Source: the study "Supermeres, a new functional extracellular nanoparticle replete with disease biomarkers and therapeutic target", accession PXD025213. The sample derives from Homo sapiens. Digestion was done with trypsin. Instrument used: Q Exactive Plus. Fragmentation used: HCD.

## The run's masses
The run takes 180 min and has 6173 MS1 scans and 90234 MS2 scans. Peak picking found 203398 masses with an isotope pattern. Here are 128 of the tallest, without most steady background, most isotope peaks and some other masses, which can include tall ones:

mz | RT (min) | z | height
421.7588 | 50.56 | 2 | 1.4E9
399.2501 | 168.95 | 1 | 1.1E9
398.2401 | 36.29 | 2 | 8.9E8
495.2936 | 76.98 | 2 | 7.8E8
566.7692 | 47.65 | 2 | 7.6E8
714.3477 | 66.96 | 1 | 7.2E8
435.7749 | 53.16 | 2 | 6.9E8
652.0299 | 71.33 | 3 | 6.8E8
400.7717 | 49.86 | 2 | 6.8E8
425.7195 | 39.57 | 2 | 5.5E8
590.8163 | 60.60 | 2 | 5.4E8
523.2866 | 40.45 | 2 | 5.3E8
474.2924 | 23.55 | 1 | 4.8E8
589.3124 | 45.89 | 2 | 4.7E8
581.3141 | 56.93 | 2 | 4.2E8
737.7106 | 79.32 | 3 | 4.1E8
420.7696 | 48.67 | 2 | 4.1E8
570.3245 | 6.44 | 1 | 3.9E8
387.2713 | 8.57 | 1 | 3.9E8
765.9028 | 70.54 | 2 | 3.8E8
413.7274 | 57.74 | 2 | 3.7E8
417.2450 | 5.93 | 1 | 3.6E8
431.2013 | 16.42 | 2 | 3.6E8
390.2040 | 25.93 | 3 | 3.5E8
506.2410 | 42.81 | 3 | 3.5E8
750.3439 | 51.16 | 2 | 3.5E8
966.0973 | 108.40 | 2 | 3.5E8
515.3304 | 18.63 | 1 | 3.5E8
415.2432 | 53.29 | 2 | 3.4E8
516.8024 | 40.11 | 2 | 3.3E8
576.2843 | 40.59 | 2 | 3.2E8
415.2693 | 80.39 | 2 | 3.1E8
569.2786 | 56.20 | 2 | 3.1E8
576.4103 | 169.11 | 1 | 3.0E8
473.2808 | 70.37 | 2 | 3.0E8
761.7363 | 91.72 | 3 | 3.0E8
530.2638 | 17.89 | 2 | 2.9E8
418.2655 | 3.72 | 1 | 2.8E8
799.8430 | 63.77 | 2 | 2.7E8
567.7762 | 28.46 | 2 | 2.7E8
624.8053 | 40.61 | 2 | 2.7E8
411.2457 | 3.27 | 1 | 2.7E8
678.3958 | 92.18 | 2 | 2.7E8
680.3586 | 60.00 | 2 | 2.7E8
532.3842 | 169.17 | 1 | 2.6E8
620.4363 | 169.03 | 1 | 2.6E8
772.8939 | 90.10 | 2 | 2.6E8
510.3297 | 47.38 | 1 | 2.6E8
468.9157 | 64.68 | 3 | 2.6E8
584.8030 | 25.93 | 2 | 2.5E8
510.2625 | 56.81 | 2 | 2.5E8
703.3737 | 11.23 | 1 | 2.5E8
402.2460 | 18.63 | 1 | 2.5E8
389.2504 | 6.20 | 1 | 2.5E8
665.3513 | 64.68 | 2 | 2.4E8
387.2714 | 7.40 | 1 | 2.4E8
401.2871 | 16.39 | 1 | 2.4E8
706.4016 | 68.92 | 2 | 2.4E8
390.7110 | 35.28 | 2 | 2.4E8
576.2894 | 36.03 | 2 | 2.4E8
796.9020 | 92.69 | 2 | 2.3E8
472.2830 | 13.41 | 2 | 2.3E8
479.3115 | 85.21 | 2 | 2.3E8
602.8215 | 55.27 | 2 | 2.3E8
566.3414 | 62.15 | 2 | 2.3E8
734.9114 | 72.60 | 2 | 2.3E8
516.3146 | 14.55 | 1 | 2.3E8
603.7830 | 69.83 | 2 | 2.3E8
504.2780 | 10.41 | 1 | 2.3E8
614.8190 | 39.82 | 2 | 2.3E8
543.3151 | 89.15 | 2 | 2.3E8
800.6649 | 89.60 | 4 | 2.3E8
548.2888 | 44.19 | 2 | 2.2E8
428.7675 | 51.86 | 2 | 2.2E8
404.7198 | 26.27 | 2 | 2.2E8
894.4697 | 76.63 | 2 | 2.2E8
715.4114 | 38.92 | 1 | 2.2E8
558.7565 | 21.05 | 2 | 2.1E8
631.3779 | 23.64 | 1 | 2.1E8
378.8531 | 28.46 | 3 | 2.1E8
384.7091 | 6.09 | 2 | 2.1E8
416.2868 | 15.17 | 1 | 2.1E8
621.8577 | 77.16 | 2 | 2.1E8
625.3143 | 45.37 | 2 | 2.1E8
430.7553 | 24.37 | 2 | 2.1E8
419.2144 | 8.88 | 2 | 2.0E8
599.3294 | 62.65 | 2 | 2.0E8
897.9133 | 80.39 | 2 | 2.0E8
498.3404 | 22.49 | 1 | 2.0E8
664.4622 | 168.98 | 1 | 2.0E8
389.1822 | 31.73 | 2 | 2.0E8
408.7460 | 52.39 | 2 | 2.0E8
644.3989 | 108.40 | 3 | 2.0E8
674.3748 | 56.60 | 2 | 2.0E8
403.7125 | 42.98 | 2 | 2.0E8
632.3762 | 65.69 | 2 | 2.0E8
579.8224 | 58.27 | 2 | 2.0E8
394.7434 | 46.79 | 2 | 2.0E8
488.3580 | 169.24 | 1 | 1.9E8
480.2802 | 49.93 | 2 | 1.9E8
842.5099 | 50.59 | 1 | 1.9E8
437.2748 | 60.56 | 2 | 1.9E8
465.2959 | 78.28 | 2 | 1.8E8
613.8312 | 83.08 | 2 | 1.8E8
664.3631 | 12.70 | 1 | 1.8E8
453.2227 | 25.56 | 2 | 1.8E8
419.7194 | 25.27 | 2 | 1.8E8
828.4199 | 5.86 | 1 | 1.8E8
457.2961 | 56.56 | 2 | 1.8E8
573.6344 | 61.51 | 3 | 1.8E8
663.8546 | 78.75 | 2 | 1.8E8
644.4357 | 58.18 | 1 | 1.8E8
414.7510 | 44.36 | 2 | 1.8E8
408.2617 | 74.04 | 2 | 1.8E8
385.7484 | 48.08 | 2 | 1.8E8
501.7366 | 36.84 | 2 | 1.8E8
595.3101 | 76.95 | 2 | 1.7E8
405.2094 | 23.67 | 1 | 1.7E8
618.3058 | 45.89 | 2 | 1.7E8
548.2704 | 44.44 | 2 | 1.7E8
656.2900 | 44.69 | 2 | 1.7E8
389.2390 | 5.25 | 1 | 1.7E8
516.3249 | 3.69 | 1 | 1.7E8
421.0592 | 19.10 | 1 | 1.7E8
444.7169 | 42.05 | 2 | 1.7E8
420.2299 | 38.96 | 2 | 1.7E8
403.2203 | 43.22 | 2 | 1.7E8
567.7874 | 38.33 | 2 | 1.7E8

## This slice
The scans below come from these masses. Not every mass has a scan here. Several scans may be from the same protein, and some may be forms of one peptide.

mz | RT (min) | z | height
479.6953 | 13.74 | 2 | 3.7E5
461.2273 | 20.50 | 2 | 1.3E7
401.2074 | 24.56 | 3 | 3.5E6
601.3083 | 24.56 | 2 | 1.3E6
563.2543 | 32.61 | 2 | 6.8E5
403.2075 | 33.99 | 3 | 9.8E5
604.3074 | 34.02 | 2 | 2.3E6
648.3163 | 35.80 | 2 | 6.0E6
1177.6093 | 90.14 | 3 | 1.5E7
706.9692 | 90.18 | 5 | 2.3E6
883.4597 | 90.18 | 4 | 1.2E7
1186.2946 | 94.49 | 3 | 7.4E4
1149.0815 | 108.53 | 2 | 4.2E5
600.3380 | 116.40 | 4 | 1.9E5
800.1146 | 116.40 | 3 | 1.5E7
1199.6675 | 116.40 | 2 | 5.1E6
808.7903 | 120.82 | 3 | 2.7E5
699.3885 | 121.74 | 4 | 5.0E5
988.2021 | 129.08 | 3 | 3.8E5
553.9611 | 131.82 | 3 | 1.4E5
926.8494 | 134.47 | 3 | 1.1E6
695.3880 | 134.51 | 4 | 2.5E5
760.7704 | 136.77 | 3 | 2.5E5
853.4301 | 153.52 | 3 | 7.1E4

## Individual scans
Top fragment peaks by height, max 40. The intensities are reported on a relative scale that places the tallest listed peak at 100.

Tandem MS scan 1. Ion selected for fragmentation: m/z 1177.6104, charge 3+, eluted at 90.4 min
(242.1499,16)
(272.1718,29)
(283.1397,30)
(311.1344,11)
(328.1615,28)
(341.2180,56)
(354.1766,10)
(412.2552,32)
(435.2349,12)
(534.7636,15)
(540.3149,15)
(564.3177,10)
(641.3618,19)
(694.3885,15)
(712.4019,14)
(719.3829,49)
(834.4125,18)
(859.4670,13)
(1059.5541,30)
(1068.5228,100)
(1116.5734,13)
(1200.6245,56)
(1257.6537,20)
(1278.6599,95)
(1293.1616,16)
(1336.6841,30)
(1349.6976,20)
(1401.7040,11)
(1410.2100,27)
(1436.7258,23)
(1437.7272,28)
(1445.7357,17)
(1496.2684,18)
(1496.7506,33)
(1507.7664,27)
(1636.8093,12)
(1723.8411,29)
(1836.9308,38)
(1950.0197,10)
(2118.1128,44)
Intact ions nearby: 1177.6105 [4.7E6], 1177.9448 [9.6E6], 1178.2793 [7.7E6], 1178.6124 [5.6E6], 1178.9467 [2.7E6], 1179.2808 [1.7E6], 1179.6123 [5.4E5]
Potential peptides:
1. VIQAQTAFSANPANPAILSEASAPIPHDGNLYPR (prob. 99%)
From: Syntenin-1 (SDCBP, O00560)
Peak annotations: 1068.52 = y9, 1278.66 = y11, 341.22 = b3, 1200.62 = y23++, 719.38 = y6, 2118.11 = y20, 1836.93 = y17, 412.26 = b4, 1059.55 = y20++, 1336.68 = y26++, 283.14 = int. ANP, 1723.84 = y16, 272.17 = y2, 1437.73 = y13 13C, 328.16 = int. QAQ, 1410.21 = y27++, 1507.77 = y14, 1436.73 = y13, 1349.70 = y12, 641.36 = b6, 834.41 = y7, 1445.74 = y28++, 242.15 = int. IQ, 1293.16 = y25++, 534.76 = y9++, 694.39 = b7-H2O, 540.31 = b5, 712.40 = b7, 1116.57 = y21++, 859.47 = b8, 1636.81 = y15, 435.23 = y3, 1401.70 = y27-NH3++, 564.32 = int. PANPAI, 1950.02 = y18, 354.18 = int. ANPA

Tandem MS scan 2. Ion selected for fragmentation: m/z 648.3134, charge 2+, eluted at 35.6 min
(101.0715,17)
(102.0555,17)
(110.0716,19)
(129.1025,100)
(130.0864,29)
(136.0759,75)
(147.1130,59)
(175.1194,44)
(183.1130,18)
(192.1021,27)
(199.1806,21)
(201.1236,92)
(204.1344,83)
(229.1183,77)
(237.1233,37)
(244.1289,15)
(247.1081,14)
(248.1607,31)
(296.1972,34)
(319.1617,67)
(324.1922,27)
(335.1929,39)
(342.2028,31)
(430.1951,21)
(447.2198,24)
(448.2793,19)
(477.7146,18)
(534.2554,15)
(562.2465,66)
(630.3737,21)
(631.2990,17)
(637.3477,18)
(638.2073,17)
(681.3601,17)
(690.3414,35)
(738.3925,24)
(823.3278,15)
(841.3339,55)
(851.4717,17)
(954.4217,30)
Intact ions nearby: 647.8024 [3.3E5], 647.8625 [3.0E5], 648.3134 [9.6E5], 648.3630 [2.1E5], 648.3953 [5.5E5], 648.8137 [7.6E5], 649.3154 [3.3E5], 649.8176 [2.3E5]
Potential peptides:
1. EVILC[Trioxidation]KDQDGK (prob. 90%)
From: Syntenin-1 (SDCBP, O00560)
Peak annotations: 129.10 = y1-H2O, 201.12 = a2, 204.13 = y2, 229.12 = b2, 319.16 = y3, 562.25 = y5, 147.11 = y1, 841.33 = y7, 690.34 = y6, 342.20 = b3, 954.42 = y8, 130.09 = y1-NH3, 324.19 = b3-H2O, 447.22 = y4, 430.20 = y4-NH3, 477.71 = y8++, 101.07 = imm(Q), 102.06 = a1, 534.26 = y9++, 823.33 = y7-H2O, 244.13 = int. KD

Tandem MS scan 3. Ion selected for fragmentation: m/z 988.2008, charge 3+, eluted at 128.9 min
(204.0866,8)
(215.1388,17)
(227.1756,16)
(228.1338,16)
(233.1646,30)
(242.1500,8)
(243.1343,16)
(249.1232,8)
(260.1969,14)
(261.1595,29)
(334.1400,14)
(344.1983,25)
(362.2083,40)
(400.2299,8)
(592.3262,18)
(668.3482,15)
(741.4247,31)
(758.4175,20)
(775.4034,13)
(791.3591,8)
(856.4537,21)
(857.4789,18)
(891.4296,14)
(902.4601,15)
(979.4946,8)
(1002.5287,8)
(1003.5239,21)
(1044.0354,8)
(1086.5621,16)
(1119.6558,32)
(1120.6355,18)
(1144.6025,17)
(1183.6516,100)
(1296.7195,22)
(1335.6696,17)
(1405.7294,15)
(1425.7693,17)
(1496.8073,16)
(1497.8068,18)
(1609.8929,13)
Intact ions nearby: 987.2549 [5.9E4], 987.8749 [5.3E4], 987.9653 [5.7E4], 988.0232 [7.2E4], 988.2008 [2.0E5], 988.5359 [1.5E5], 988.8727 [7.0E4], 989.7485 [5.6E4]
Potential peptides:
1. LFTLAESLGGFESLAELPAIM[Oxidation]THASVLK with an M+1 precursor (prob. 90%)
From: Cystathionine gamma-lyase (CTH, P32929)
Peak annotations: 1183.65 = y11, 362.21 = b3, 233.16 = a2, 261.16 = b2, 344.20 = b3-H2O, 1296.72 = y12, 592.33 = y11++, 857.48 = b8-H2O, 1497.81 = y14 13C, 215.14 = y4-NH3++, 1425.77 = y13, 1496.81 = y14, 228.13 = int. LGG, 243.13 = int. EL, 902.46 = y8, 334.14 = int. GFE, 260.20 = y2, 1609.89 = y15, 1044.04 = y20++, 249.12 = int. FT

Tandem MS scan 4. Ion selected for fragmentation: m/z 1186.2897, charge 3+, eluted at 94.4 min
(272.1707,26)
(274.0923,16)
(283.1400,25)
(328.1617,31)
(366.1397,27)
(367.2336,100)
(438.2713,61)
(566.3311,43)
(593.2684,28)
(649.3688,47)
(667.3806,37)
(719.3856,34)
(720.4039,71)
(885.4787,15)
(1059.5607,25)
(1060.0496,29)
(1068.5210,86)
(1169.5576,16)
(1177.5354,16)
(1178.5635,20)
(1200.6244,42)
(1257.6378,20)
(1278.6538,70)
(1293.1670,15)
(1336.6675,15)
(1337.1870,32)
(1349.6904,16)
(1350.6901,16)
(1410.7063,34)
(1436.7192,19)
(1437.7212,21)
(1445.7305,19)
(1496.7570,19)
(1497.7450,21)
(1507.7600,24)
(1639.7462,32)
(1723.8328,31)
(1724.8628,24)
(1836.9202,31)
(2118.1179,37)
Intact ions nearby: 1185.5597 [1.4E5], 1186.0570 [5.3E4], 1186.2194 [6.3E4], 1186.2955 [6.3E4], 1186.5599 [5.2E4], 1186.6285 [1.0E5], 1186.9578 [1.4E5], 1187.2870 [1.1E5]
Against scan 1, this peptide measures about 26.04 Da heavier. The peaks in common include scan 1's y16, y17, y20, y20++, y23++, y25++, y26++ and y28++.
Potential peptides:
1. [Delta:H(2)C(2)]-VIQAQTAFSANPANPAILSEASAPIPHDGNLYPR (prob. 90%)
From: Syntenin-1 (SDCBP, O00560)
Peak annotations: 367.23 = b3, 1068.52 = y9, 720.40 = b7-H2O, 1278.65 = y11, 438.27 = b4, 649.37 = b6-H2O, 566.33 = b5, 1200.62 = y23++, 2118.12 = y20, 667.38 = b6, 719.39 = y6, 1410.71 = b28-H2O++, 1723.83 = y16, 1836.92 = y17, 328.16 = int. QAQ, 272.17 = y2, 283.14 = int. ANP, 1059.56 = y20++, 1507.76 = y14, 1437.72 = y13 13C, 1257.64 = y24++, 1445.73 = y28++, 1436.72 = y13, 1496.76 = b30-NH3++, 1350.69 = y12 13C, 1349.69 = y12, 885.48 = b8, 1336.67 = y26++, 1293.17 = y25++

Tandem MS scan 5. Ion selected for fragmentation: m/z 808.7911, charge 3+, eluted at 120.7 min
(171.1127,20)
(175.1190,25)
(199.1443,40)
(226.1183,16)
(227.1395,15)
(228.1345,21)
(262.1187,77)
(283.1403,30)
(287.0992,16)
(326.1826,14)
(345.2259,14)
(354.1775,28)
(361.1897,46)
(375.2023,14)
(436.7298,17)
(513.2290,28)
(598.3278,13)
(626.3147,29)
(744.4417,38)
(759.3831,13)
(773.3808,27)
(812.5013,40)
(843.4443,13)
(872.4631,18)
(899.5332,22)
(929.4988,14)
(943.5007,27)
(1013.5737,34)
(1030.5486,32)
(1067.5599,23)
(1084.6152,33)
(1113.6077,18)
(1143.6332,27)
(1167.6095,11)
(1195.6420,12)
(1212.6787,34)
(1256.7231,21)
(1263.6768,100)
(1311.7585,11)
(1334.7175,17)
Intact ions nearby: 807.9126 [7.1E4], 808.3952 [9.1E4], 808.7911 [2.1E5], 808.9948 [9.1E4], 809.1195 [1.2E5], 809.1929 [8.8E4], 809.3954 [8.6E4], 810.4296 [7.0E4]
Potential peptides:
1. [Delta:H(2)C(2)]-SIDNGIFVQLVQANSPASLVGLR (prob. 65%)
2. another sequence or form (prob. 35%)
From: Syntenin-1 (SDCBP, O00560), if the peptide is right
Peak annotations: 812.50 = y8, 199.14 = a2, 1013.57 = y10, 1212.68 = b11, 1084.62 = y11, 626.31 = b6, 513.23 = b5, 773.38 = b7, 175.12 = y1, 899.53 = y9, 1113.61 = b10, 872.46 = b8, 287.10 = int. DNG, 227.14 = b2, 375.20 = int. FVQ, 345.23 = y3, 598.33 = y12-NH3++, 1195.64 = b11-NH3, 1311.76 = y13

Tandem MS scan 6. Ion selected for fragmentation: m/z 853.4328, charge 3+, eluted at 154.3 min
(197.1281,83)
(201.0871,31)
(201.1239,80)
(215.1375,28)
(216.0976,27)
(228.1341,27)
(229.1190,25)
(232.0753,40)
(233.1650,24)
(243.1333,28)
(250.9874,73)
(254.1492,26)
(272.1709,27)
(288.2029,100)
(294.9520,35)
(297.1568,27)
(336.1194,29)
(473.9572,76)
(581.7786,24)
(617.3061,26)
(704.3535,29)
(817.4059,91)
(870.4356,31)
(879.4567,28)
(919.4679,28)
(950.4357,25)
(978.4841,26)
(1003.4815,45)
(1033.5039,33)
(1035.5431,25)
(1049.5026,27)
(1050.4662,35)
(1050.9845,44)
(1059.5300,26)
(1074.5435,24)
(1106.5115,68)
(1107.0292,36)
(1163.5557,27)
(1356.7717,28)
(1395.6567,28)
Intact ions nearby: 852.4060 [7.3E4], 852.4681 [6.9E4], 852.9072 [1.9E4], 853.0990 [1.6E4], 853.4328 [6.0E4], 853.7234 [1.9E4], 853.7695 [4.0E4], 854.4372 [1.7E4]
Potential peptides: unassigned

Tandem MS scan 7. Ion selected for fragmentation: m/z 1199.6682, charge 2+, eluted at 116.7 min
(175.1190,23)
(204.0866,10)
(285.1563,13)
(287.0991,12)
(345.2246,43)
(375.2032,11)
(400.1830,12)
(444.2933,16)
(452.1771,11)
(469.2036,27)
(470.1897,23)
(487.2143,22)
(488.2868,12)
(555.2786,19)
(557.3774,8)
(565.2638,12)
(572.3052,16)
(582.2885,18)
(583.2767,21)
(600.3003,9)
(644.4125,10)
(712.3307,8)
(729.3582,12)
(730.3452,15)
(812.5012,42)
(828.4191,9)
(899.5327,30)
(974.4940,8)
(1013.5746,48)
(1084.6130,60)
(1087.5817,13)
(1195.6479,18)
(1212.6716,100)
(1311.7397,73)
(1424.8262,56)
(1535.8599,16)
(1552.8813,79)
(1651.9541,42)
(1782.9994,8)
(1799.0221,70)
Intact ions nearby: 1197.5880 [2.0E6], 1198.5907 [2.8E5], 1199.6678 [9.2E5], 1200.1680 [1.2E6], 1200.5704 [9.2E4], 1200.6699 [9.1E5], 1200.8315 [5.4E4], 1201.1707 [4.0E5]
Potential peptides:
1. SIDNGIFVQLVQANSPASLVGLR (prob. 99%)
From: Syntenin-1 (SDCBP, O00560)
Peak annotations: 1212.67 = y12, 1552.88 = y15, 1311.74 = y13, 1799.02 = y17, 1084.61 = y11, 1424.83 = y14, 1013.57 = y10, 345.22 = y3, 812.50 = y8, 1651.95 = y16, 899.53 = y9, 469.20 = b5-H2O, 175.12 = y1, 470.19 = b5-NH3, 487.21 = b5, 583.28 = b6-NH3, 1195.65 = y12-NH3, 582.29 = b6-H2O, 1535.86 = y15-NH3, 444.29 = y4, 572.31 = a6, 730.35 = b7-NH3, 285.16 = int. NGI, 1087.58 = b10, 400.18 = int. IDNG, 729.36 = b7-H2O, 488.29 = int. IFVQ, 287.10 = int. DNG, 375.20 = int. FVQ, 644.41 = y6, 600.30 = b6, 828.42 = b8-H2O, 557.38 = y5, 974.49 = b9

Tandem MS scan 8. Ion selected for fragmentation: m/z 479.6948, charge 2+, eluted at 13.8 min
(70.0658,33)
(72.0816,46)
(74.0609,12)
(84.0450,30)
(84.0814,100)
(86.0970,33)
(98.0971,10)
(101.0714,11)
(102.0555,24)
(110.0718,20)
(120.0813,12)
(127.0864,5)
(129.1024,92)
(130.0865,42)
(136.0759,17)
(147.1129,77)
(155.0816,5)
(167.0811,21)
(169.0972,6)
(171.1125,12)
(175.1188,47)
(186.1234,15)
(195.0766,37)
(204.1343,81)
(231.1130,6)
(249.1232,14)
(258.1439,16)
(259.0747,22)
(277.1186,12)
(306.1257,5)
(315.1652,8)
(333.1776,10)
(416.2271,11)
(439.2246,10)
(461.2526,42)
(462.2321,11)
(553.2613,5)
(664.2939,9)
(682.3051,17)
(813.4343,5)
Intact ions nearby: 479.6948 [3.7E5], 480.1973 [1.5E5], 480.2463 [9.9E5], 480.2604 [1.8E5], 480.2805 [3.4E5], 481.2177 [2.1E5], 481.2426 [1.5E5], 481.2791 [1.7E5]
Potential peptides:
1. EM[Oxidation]ENYEK (prob. 99%)
From: THO complex subunit 7 (THOC7, Q6I9Y2)
Peak annotations: 84.08 = imm(K-NH3), 129.10 = y1-H2O, 147.11 = y1, 130.09 = y1-NH3, 84.05 = imm(E-H2O), 102.06 = a1, 259.07 = b2-H2O, 682.31 = y5, 136.08 = imm(Y), 258.14 = y2-H2O, 439.22 = y3, 664.29 = y5-H2O, 553.26 = y4

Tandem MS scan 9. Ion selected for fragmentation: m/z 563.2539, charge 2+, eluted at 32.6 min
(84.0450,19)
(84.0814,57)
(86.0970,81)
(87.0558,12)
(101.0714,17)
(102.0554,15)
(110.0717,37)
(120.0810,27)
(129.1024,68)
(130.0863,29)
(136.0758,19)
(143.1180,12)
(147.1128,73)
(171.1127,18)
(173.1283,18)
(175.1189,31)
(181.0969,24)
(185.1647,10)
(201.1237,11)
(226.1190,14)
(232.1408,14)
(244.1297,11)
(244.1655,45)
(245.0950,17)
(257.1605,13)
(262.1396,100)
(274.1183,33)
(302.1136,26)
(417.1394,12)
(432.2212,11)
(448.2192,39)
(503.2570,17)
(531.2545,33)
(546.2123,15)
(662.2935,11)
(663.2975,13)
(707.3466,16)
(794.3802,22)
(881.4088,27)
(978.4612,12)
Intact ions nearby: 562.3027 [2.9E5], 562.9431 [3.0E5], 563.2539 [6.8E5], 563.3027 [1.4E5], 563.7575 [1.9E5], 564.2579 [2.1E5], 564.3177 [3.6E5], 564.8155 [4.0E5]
Potential peptides:
1. M[Oxidation]PSSGFAAEGR (prob. 99%)
From: BRISC complex subunit Abraxas 2 (ABRAXAS2, Q15018)
Peak annotations: 531.25 = prec-CH4SO++, 175.12 = y1, 120.08 = imm(F), 881.41 = y9, 181.10 = b2-CH4SO, 794.38 = y8, 84.05 = imm(E-H2O), 245.10 = b2, 503.26 = y5, 707.35 = y7, 102.06 = imm(E), 232.14 = y2, 978.46 = y10, 432.22 = y4

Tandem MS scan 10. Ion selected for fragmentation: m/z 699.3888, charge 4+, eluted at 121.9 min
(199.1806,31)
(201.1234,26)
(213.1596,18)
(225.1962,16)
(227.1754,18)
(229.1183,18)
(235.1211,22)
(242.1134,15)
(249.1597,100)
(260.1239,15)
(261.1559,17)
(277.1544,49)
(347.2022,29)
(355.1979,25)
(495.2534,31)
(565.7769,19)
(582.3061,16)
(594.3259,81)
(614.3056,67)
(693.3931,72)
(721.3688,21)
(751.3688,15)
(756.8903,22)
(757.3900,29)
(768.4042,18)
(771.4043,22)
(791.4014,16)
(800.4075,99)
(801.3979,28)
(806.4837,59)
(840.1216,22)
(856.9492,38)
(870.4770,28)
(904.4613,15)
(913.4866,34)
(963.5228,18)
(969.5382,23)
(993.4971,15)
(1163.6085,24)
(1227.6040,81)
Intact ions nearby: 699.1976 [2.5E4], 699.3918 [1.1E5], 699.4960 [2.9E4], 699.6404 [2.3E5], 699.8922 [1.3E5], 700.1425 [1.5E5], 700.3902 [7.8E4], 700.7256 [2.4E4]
Potential peptides:
1. YLPPATQVVLISATLPHEILEM[Oxidation]TNK (prob. 99%)
From: Eukaryotic initiation factor 4A-III (EIF4A3, P38919)
Peak annotations: 249.16 = a2, 800.41 = y14++, 594.33 = int. PPATQV, 1227.60 = y10, 614.31 = y10++, 277.15 = b2, 856.95 = y15++, 913.49 = y16++, 199.18 = int. LI-CO, 495.25 = int. PPATQ, 757.39 = y13++ 13C, 870.48 = b8, 201.12 = int. IS, 1163.61 = y10-CH4SO, 969.54 = b9, 840.12 = y23+++, 771.40 = b7, 235.12 = int. PH, 756.89 = y13++, 721.37 = y12++, 565.78 = y9++, 227.18 = int. LI, 768.40 = y14-CH4SO++, 213.16 = int. VL, 261.16 = y2, 582.31 = y10-CH4SO++, 791.40 = y14-H2O++, 242.11 = int. SAT-H2O, 993.50 = y8, 751.37 = y6, 260.12 = int. SAT

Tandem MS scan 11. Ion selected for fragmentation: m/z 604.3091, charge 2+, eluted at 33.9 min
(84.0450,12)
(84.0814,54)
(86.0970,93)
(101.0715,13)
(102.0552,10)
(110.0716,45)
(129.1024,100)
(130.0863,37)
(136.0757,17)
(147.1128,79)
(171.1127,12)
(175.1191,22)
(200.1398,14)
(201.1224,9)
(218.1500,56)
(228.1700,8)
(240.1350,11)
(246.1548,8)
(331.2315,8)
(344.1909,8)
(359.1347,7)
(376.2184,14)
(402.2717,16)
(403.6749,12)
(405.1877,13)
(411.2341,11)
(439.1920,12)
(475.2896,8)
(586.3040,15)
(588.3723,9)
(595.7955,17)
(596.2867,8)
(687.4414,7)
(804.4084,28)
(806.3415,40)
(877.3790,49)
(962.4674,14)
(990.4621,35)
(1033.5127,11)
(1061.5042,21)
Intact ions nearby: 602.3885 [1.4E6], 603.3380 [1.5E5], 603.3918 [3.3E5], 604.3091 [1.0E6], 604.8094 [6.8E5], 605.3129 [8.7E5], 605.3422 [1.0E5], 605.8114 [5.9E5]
Potential peptides:
1. NRQEYDALAK (prob. 90%)
From: THO complex subunit 7 (THOC7, Q6I9Y2)
Peak annotations: 129.10 = y1-H2O, 86.10 = imm(L/I), 147.11 = y1, 218.15 = y2, 84.08 = imm(K-NH3), 877.38 = b7, 806.34 = b6, 130.09 = y1-NH3, 990.46 = b8, 1061.50 = b9, 595.80 = prec-NH3++, 136.08 = imm(Y), 402.27 = y4, 962.47 = a8, 200.14 = y2-H2O, 101.07 = imm(Q), 403.67 = b6++, 84.05 = imm(E-H2O), 439.19 = b7++, 102.06 = imm(E), 201.12 = y2-NH3, 331.23 = y3

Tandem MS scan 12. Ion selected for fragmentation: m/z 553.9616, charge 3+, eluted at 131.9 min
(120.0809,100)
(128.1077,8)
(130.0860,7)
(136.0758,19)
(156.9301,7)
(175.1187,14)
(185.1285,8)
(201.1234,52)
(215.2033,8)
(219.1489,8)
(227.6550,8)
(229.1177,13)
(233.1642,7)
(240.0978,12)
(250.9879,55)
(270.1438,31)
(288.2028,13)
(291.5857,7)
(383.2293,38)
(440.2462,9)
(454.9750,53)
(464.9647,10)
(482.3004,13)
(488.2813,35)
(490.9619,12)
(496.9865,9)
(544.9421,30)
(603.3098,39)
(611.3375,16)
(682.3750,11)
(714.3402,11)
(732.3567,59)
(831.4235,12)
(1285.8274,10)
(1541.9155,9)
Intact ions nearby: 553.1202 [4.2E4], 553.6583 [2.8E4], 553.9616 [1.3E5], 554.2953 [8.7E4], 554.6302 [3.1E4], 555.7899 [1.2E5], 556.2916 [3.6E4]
Potential peptides:
1. [Acetyl]-LNLVEAFVEDAELR (prob. 90%)
From: DNA mismatch repair protein Msh2 (MSH2, P43246)
Peak annotations: 120.08 = imm(F), 732.36 = y6, 201.12 = int. VE-CO, 603.31 = y5, 383.23 = b3, 488.28 = y4, 270.14 = b2, 611.34 = b5, 175.12 = y1, 482.30 = b4, 288.20 = y2, 229.12 = int. VE, 831.42 = y7, 714.34 = y6-H2O, 682.38 = b6, 128.11 = a1

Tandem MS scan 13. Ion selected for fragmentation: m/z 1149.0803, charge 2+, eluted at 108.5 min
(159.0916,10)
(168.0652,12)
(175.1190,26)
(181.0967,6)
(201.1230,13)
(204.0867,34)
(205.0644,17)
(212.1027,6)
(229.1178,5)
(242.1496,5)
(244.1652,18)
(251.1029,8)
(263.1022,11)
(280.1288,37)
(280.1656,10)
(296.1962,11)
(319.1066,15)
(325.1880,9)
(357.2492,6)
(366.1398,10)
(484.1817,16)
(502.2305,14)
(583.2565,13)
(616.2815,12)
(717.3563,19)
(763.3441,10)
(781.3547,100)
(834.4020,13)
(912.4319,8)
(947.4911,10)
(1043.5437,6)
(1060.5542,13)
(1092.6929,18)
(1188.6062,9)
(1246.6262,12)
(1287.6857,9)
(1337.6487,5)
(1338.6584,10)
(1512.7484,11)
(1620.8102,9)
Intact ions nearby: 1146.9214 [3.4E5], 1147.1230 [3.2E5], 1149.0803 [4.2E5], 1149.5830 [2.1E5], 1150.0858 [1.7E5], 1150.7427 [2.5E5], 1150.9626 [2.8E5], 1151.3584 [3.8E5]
Potential peptides:
1. LLDFGSLSNLQVTQPTVGM[Oxidation]NF (prob. 90%)
From: Small ribosomal subunit protein eS17 (RPS17, P08708)
Peak annotations: 781.35 = y7, 280.13 = y2, 717.36 = y7-CH4SO, 205.06 = int. GM[Oxidation], 484.18 = y4, 319.11 = int. GM[Oxidation]N, 502.23 = int. PTVGM[Oxidation], 201.12 = int. SL, 1060.55 = b10, 583.26 = y5, 263.10 = y2-NH3, 763.34 = y7-H2O, 947.49 = b9, 1188.61 = b11, 1287.69 = b12, 1043.54 = b10-NH3, 229.12 = int. LD, 242.15 = int. LQ

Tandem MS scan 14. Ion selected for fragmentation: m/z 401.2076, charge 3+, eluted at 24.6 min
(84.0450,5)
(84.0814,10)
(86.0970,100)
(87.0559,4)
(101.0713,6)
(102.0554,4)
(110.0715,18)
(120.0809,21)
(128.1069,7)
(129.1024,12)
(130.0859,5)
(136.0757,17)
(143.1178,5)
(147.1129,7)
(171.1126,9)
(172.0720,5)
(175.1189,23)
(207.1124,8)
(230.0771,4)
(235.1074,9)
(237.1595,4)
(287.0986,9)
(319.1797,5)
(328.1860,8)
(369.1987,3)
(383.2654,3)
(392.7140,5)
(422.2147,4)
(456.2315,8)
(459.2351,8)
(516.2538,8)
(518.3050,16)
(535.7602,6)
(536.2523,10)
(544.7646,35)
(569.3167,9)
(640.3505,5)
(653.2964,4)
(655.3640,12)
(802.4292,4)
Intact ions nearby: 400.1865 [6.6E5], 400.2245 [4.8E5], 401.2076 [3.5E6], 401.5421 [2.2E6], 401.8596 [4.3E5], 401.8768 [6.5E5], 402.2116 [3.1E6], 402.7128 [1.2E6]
Potential peptides:
1. LGNDFHTNKR (prob. 99%)
From: Small ribosomal subunit protein eS17 (RPS17, P08708)
Peak annotations: 86.10 = imm(L/I), 544.76 = y9++, 175.12 = y1, 120.08 = imm(F), 110.07 = imm(H), 518.31 = y4, 655.36 = y5, 84.08 = imm(K-NH3), 536.25 = y9-NH3++, 287.10 = int. GND, 171.11 = b2, 328.19 = y5++, 516.25 = y8++, 459.24 = y7++, 535.76 = y9-H2O++, 172.07 = int. GN, 319.18 = y5-H2O++, 392.71 = y6-H2O++, 143.12 = a2, 802.43 = y6, 87.06 = imm(N), 230.08 = int. ND

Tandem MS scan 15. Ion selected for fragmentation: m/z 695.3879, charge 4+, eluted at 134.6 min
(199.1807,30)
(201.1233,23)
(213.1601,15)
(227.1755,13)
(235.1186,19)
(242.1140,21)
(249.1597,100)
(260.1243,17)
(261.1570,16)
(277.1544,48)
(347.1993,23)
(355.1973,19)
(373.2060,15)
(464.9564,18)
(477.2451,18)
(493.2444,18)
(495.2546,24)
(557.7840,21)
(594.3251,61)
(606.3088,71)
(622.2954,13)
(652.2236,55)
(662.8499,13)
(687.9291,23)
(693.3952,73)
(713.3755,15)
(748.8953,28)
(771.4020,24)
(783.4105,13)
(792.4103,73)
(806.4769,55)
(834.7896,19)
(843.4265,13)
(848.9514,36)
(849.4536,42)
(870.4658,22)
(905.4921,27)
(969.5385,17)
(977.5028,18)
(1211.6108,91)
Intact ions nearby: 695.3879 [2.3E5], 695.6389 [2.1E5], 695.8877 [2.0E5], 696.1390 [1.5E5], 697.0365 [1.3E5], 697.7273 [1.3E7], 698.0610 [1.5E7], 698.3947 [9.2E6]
Compared with scan 10, this peptide measures about 16.00 Da lighter. Shared peaks include scan 10's b2, b7, b8, b9 and y2. Shifted by that mass, divided by the ion's charge: that scan's y8 to 977.50, y9++ to 557.78, y10 to 1211.61, y10++ to 606.31, y12++ to 713.38.
Potential peptides:
1. YLPPATQVVLISATLPHEILEMTNK (prob. 99%)
From: Eukaryotic initiation factor 4A-III (EIF4A3, P38919)
Peak annotations: 249.16 = a2, 1211.61 = y10, 792.41 = y14++, 606.31 = y10++, 594.33 = int. PPATQV, 277.15 = b2, 849.45 = y15++ 13C, 848.95 = y15++, 199.18 = int. LI-CO, 748.90 = y13++, 905.49 = y16++, 771.40 = b7, 495.25 = int. PPATQ, 201.12 = int. IS, 870.47 = b8, 242.11 = int. SAT-H2O, 557.78 = y9++, 834.79 = y23+++, 235.12 = int. PH, 477.25 = int. LPHE, 977.50 = y8, 493.24 = y4, 969.54 = b9, 260.12 = int. SAT, 261.16 = y2, 713.38 = y12++, 213.16 = int. VL, 373.21 = int. ISAT, 622.30 = y5, 662.85 = y11++, 227.18 = int. LI, 783.41 = y14-H2O++

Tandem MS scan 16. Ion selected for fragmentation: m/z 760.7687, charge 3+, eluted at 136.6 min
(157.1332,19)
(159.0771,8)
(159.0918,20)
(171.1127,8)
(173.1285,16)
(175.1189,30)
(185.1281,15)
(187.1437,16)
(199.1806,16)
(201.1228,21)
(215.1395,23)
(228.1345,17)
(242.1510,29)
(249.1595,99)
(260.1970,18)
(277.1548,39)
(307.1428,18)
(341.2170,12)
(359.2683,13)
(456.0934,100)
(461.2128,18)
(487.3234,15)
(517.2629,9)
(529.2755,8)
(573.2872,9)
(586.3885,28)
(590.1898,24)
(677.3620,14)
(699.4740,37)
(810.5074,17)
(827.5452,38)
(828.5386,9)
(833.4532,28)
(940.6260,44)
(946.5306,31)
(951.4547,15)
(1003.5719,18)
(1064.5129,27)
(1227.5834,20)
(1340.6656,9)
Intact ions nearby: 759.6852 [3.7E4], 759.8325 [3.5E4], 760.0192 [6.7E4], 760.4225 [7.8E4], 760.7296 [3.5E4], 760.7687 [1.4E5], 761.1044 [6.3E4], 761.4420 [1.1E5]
Potential peptides:
1. YLTDDKLSQYLIQLVQVLK (prob. 99%)
From: Phosphatidylinositol 4,5-bisphosphate 3-kinase catalytic subunit alpha isoform (PIK3CA, P42336)
Peak annotations: 249.16 = a2, 940.63 = y8, 277.15 = b2, 827.55 = y7, 699.47 = y6, 242.15 = int. IQ, 586.39 = y5, 1064.51 = b9, 215.14 = int. LT, 201.12 = int. LS, 1227.58 = b10, 260.20 = y2, 810.51 = y7-NH3, 228.13 = int. VQ, 187.14 = int. LT-CO, 173.13 = int. LS-CO, 487.32 = y4, 359.27 = y3, 341.22 = int. QLV, 1340.67 = b11

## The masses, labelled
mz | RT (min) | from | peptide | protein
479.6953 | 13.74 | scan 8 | EM[Oxidation]ENYEK | THOC7
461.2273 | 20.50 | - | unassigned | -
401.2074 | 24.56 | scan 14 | LGNDFHTNKR | RPS17
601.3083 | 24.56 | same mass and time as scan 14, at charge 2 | LGNDFHTNKR | RPS17
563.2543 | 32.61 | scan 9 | M[Oxidation]PSSGFAAEGR | ABRAXAS2
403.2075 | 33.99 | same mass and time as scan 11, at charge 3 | NRQEYDALAK | THOC7
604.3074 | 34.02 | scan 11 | NRQEYDALAK | THOC7
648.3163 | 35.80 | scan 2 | EVILC[Trioxidation]KDQDGK | SDCBP
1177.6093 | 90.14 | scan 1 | VIQAQTAFSANPANPAILSEASAPIPHDGNLYPR | SDCBP
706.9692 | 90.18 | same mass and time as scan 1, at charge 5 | VIQAQTAFSANPANPAILSEASAPIPHDGNLYPR | SDCBP
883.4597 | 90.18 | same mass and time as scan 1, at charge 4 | VIQAQTAFSANPANPAILSEASAPIPHDGNLYPR | SDCBP
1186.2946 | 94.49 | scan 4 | [Delta:H(2)C(2)]-VIQAQTAFSANPANPAILSEASAPIPHDGNLYPR | SDCBP
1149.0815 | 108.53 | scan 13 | LLDFGSLSNLQVTQPTVGM[Oxidation]NF | RPS17
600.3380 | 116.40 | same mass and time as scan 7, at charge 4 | SIDNGIFVQLVQANSPASLVGLR | SDCBP
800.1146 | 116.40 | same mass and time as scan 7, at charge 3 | SIDNGIFVQLVQANSPASLVGLR | SDCBP
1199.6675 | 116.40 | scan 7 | SIDNGIFVQLVQANSPASLVGLR | SDCBP
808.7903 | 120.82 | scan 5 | [Delta:H(2)C(2)]-SIDNGIFVQLVQANSPASLVGLR (uncertain) | SDCBP, if the peptide is right
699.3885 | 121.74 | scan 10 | YLPPATQVVLISATLPHEILEM[Oxidation]TNK | EIF4A3
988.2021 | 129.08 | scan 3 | LFTLAESLGGFESLAELPAIM[Oxidation]THASVLK with an M+1 precursor | CTH
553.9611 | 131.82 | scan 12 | [Acetyl]-LNLVEAFVEDAELR | MSH2
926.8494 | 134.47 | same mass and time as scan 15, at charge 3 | YLPPATQVVLISATLPHEILEMTNK | EIF4A3
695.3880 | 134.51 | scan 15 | YLPPATQVVLISATLPHEILEMTNK | EIF4A3
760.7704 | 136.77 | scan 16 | YLTDDKLSQYLIQLVQVLK | PIK3CA
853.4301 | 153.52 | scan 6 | unassigned | -

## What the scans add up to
- Scans 1, 2, 4 and 7: 3 peptides of Syntenin-1 (SDCBP, O00560). These scans cover residues 15-48, 114-124 and 131-153 of its 298 residues. Scan 5 may belong here too.
- Scans 8 and 11: 2 peptides of THO complex subunit 7 (THOC7, Q6I9Y2). These scans cover residues 77-83 and 115-124 of its 204 residues.
- Scans 13 and 14: 2 peptides of Small ribosomal subunit protein eS17 (RPS17, P08708). These scans cover residues 24-33 and 108-128 of its 135 residues.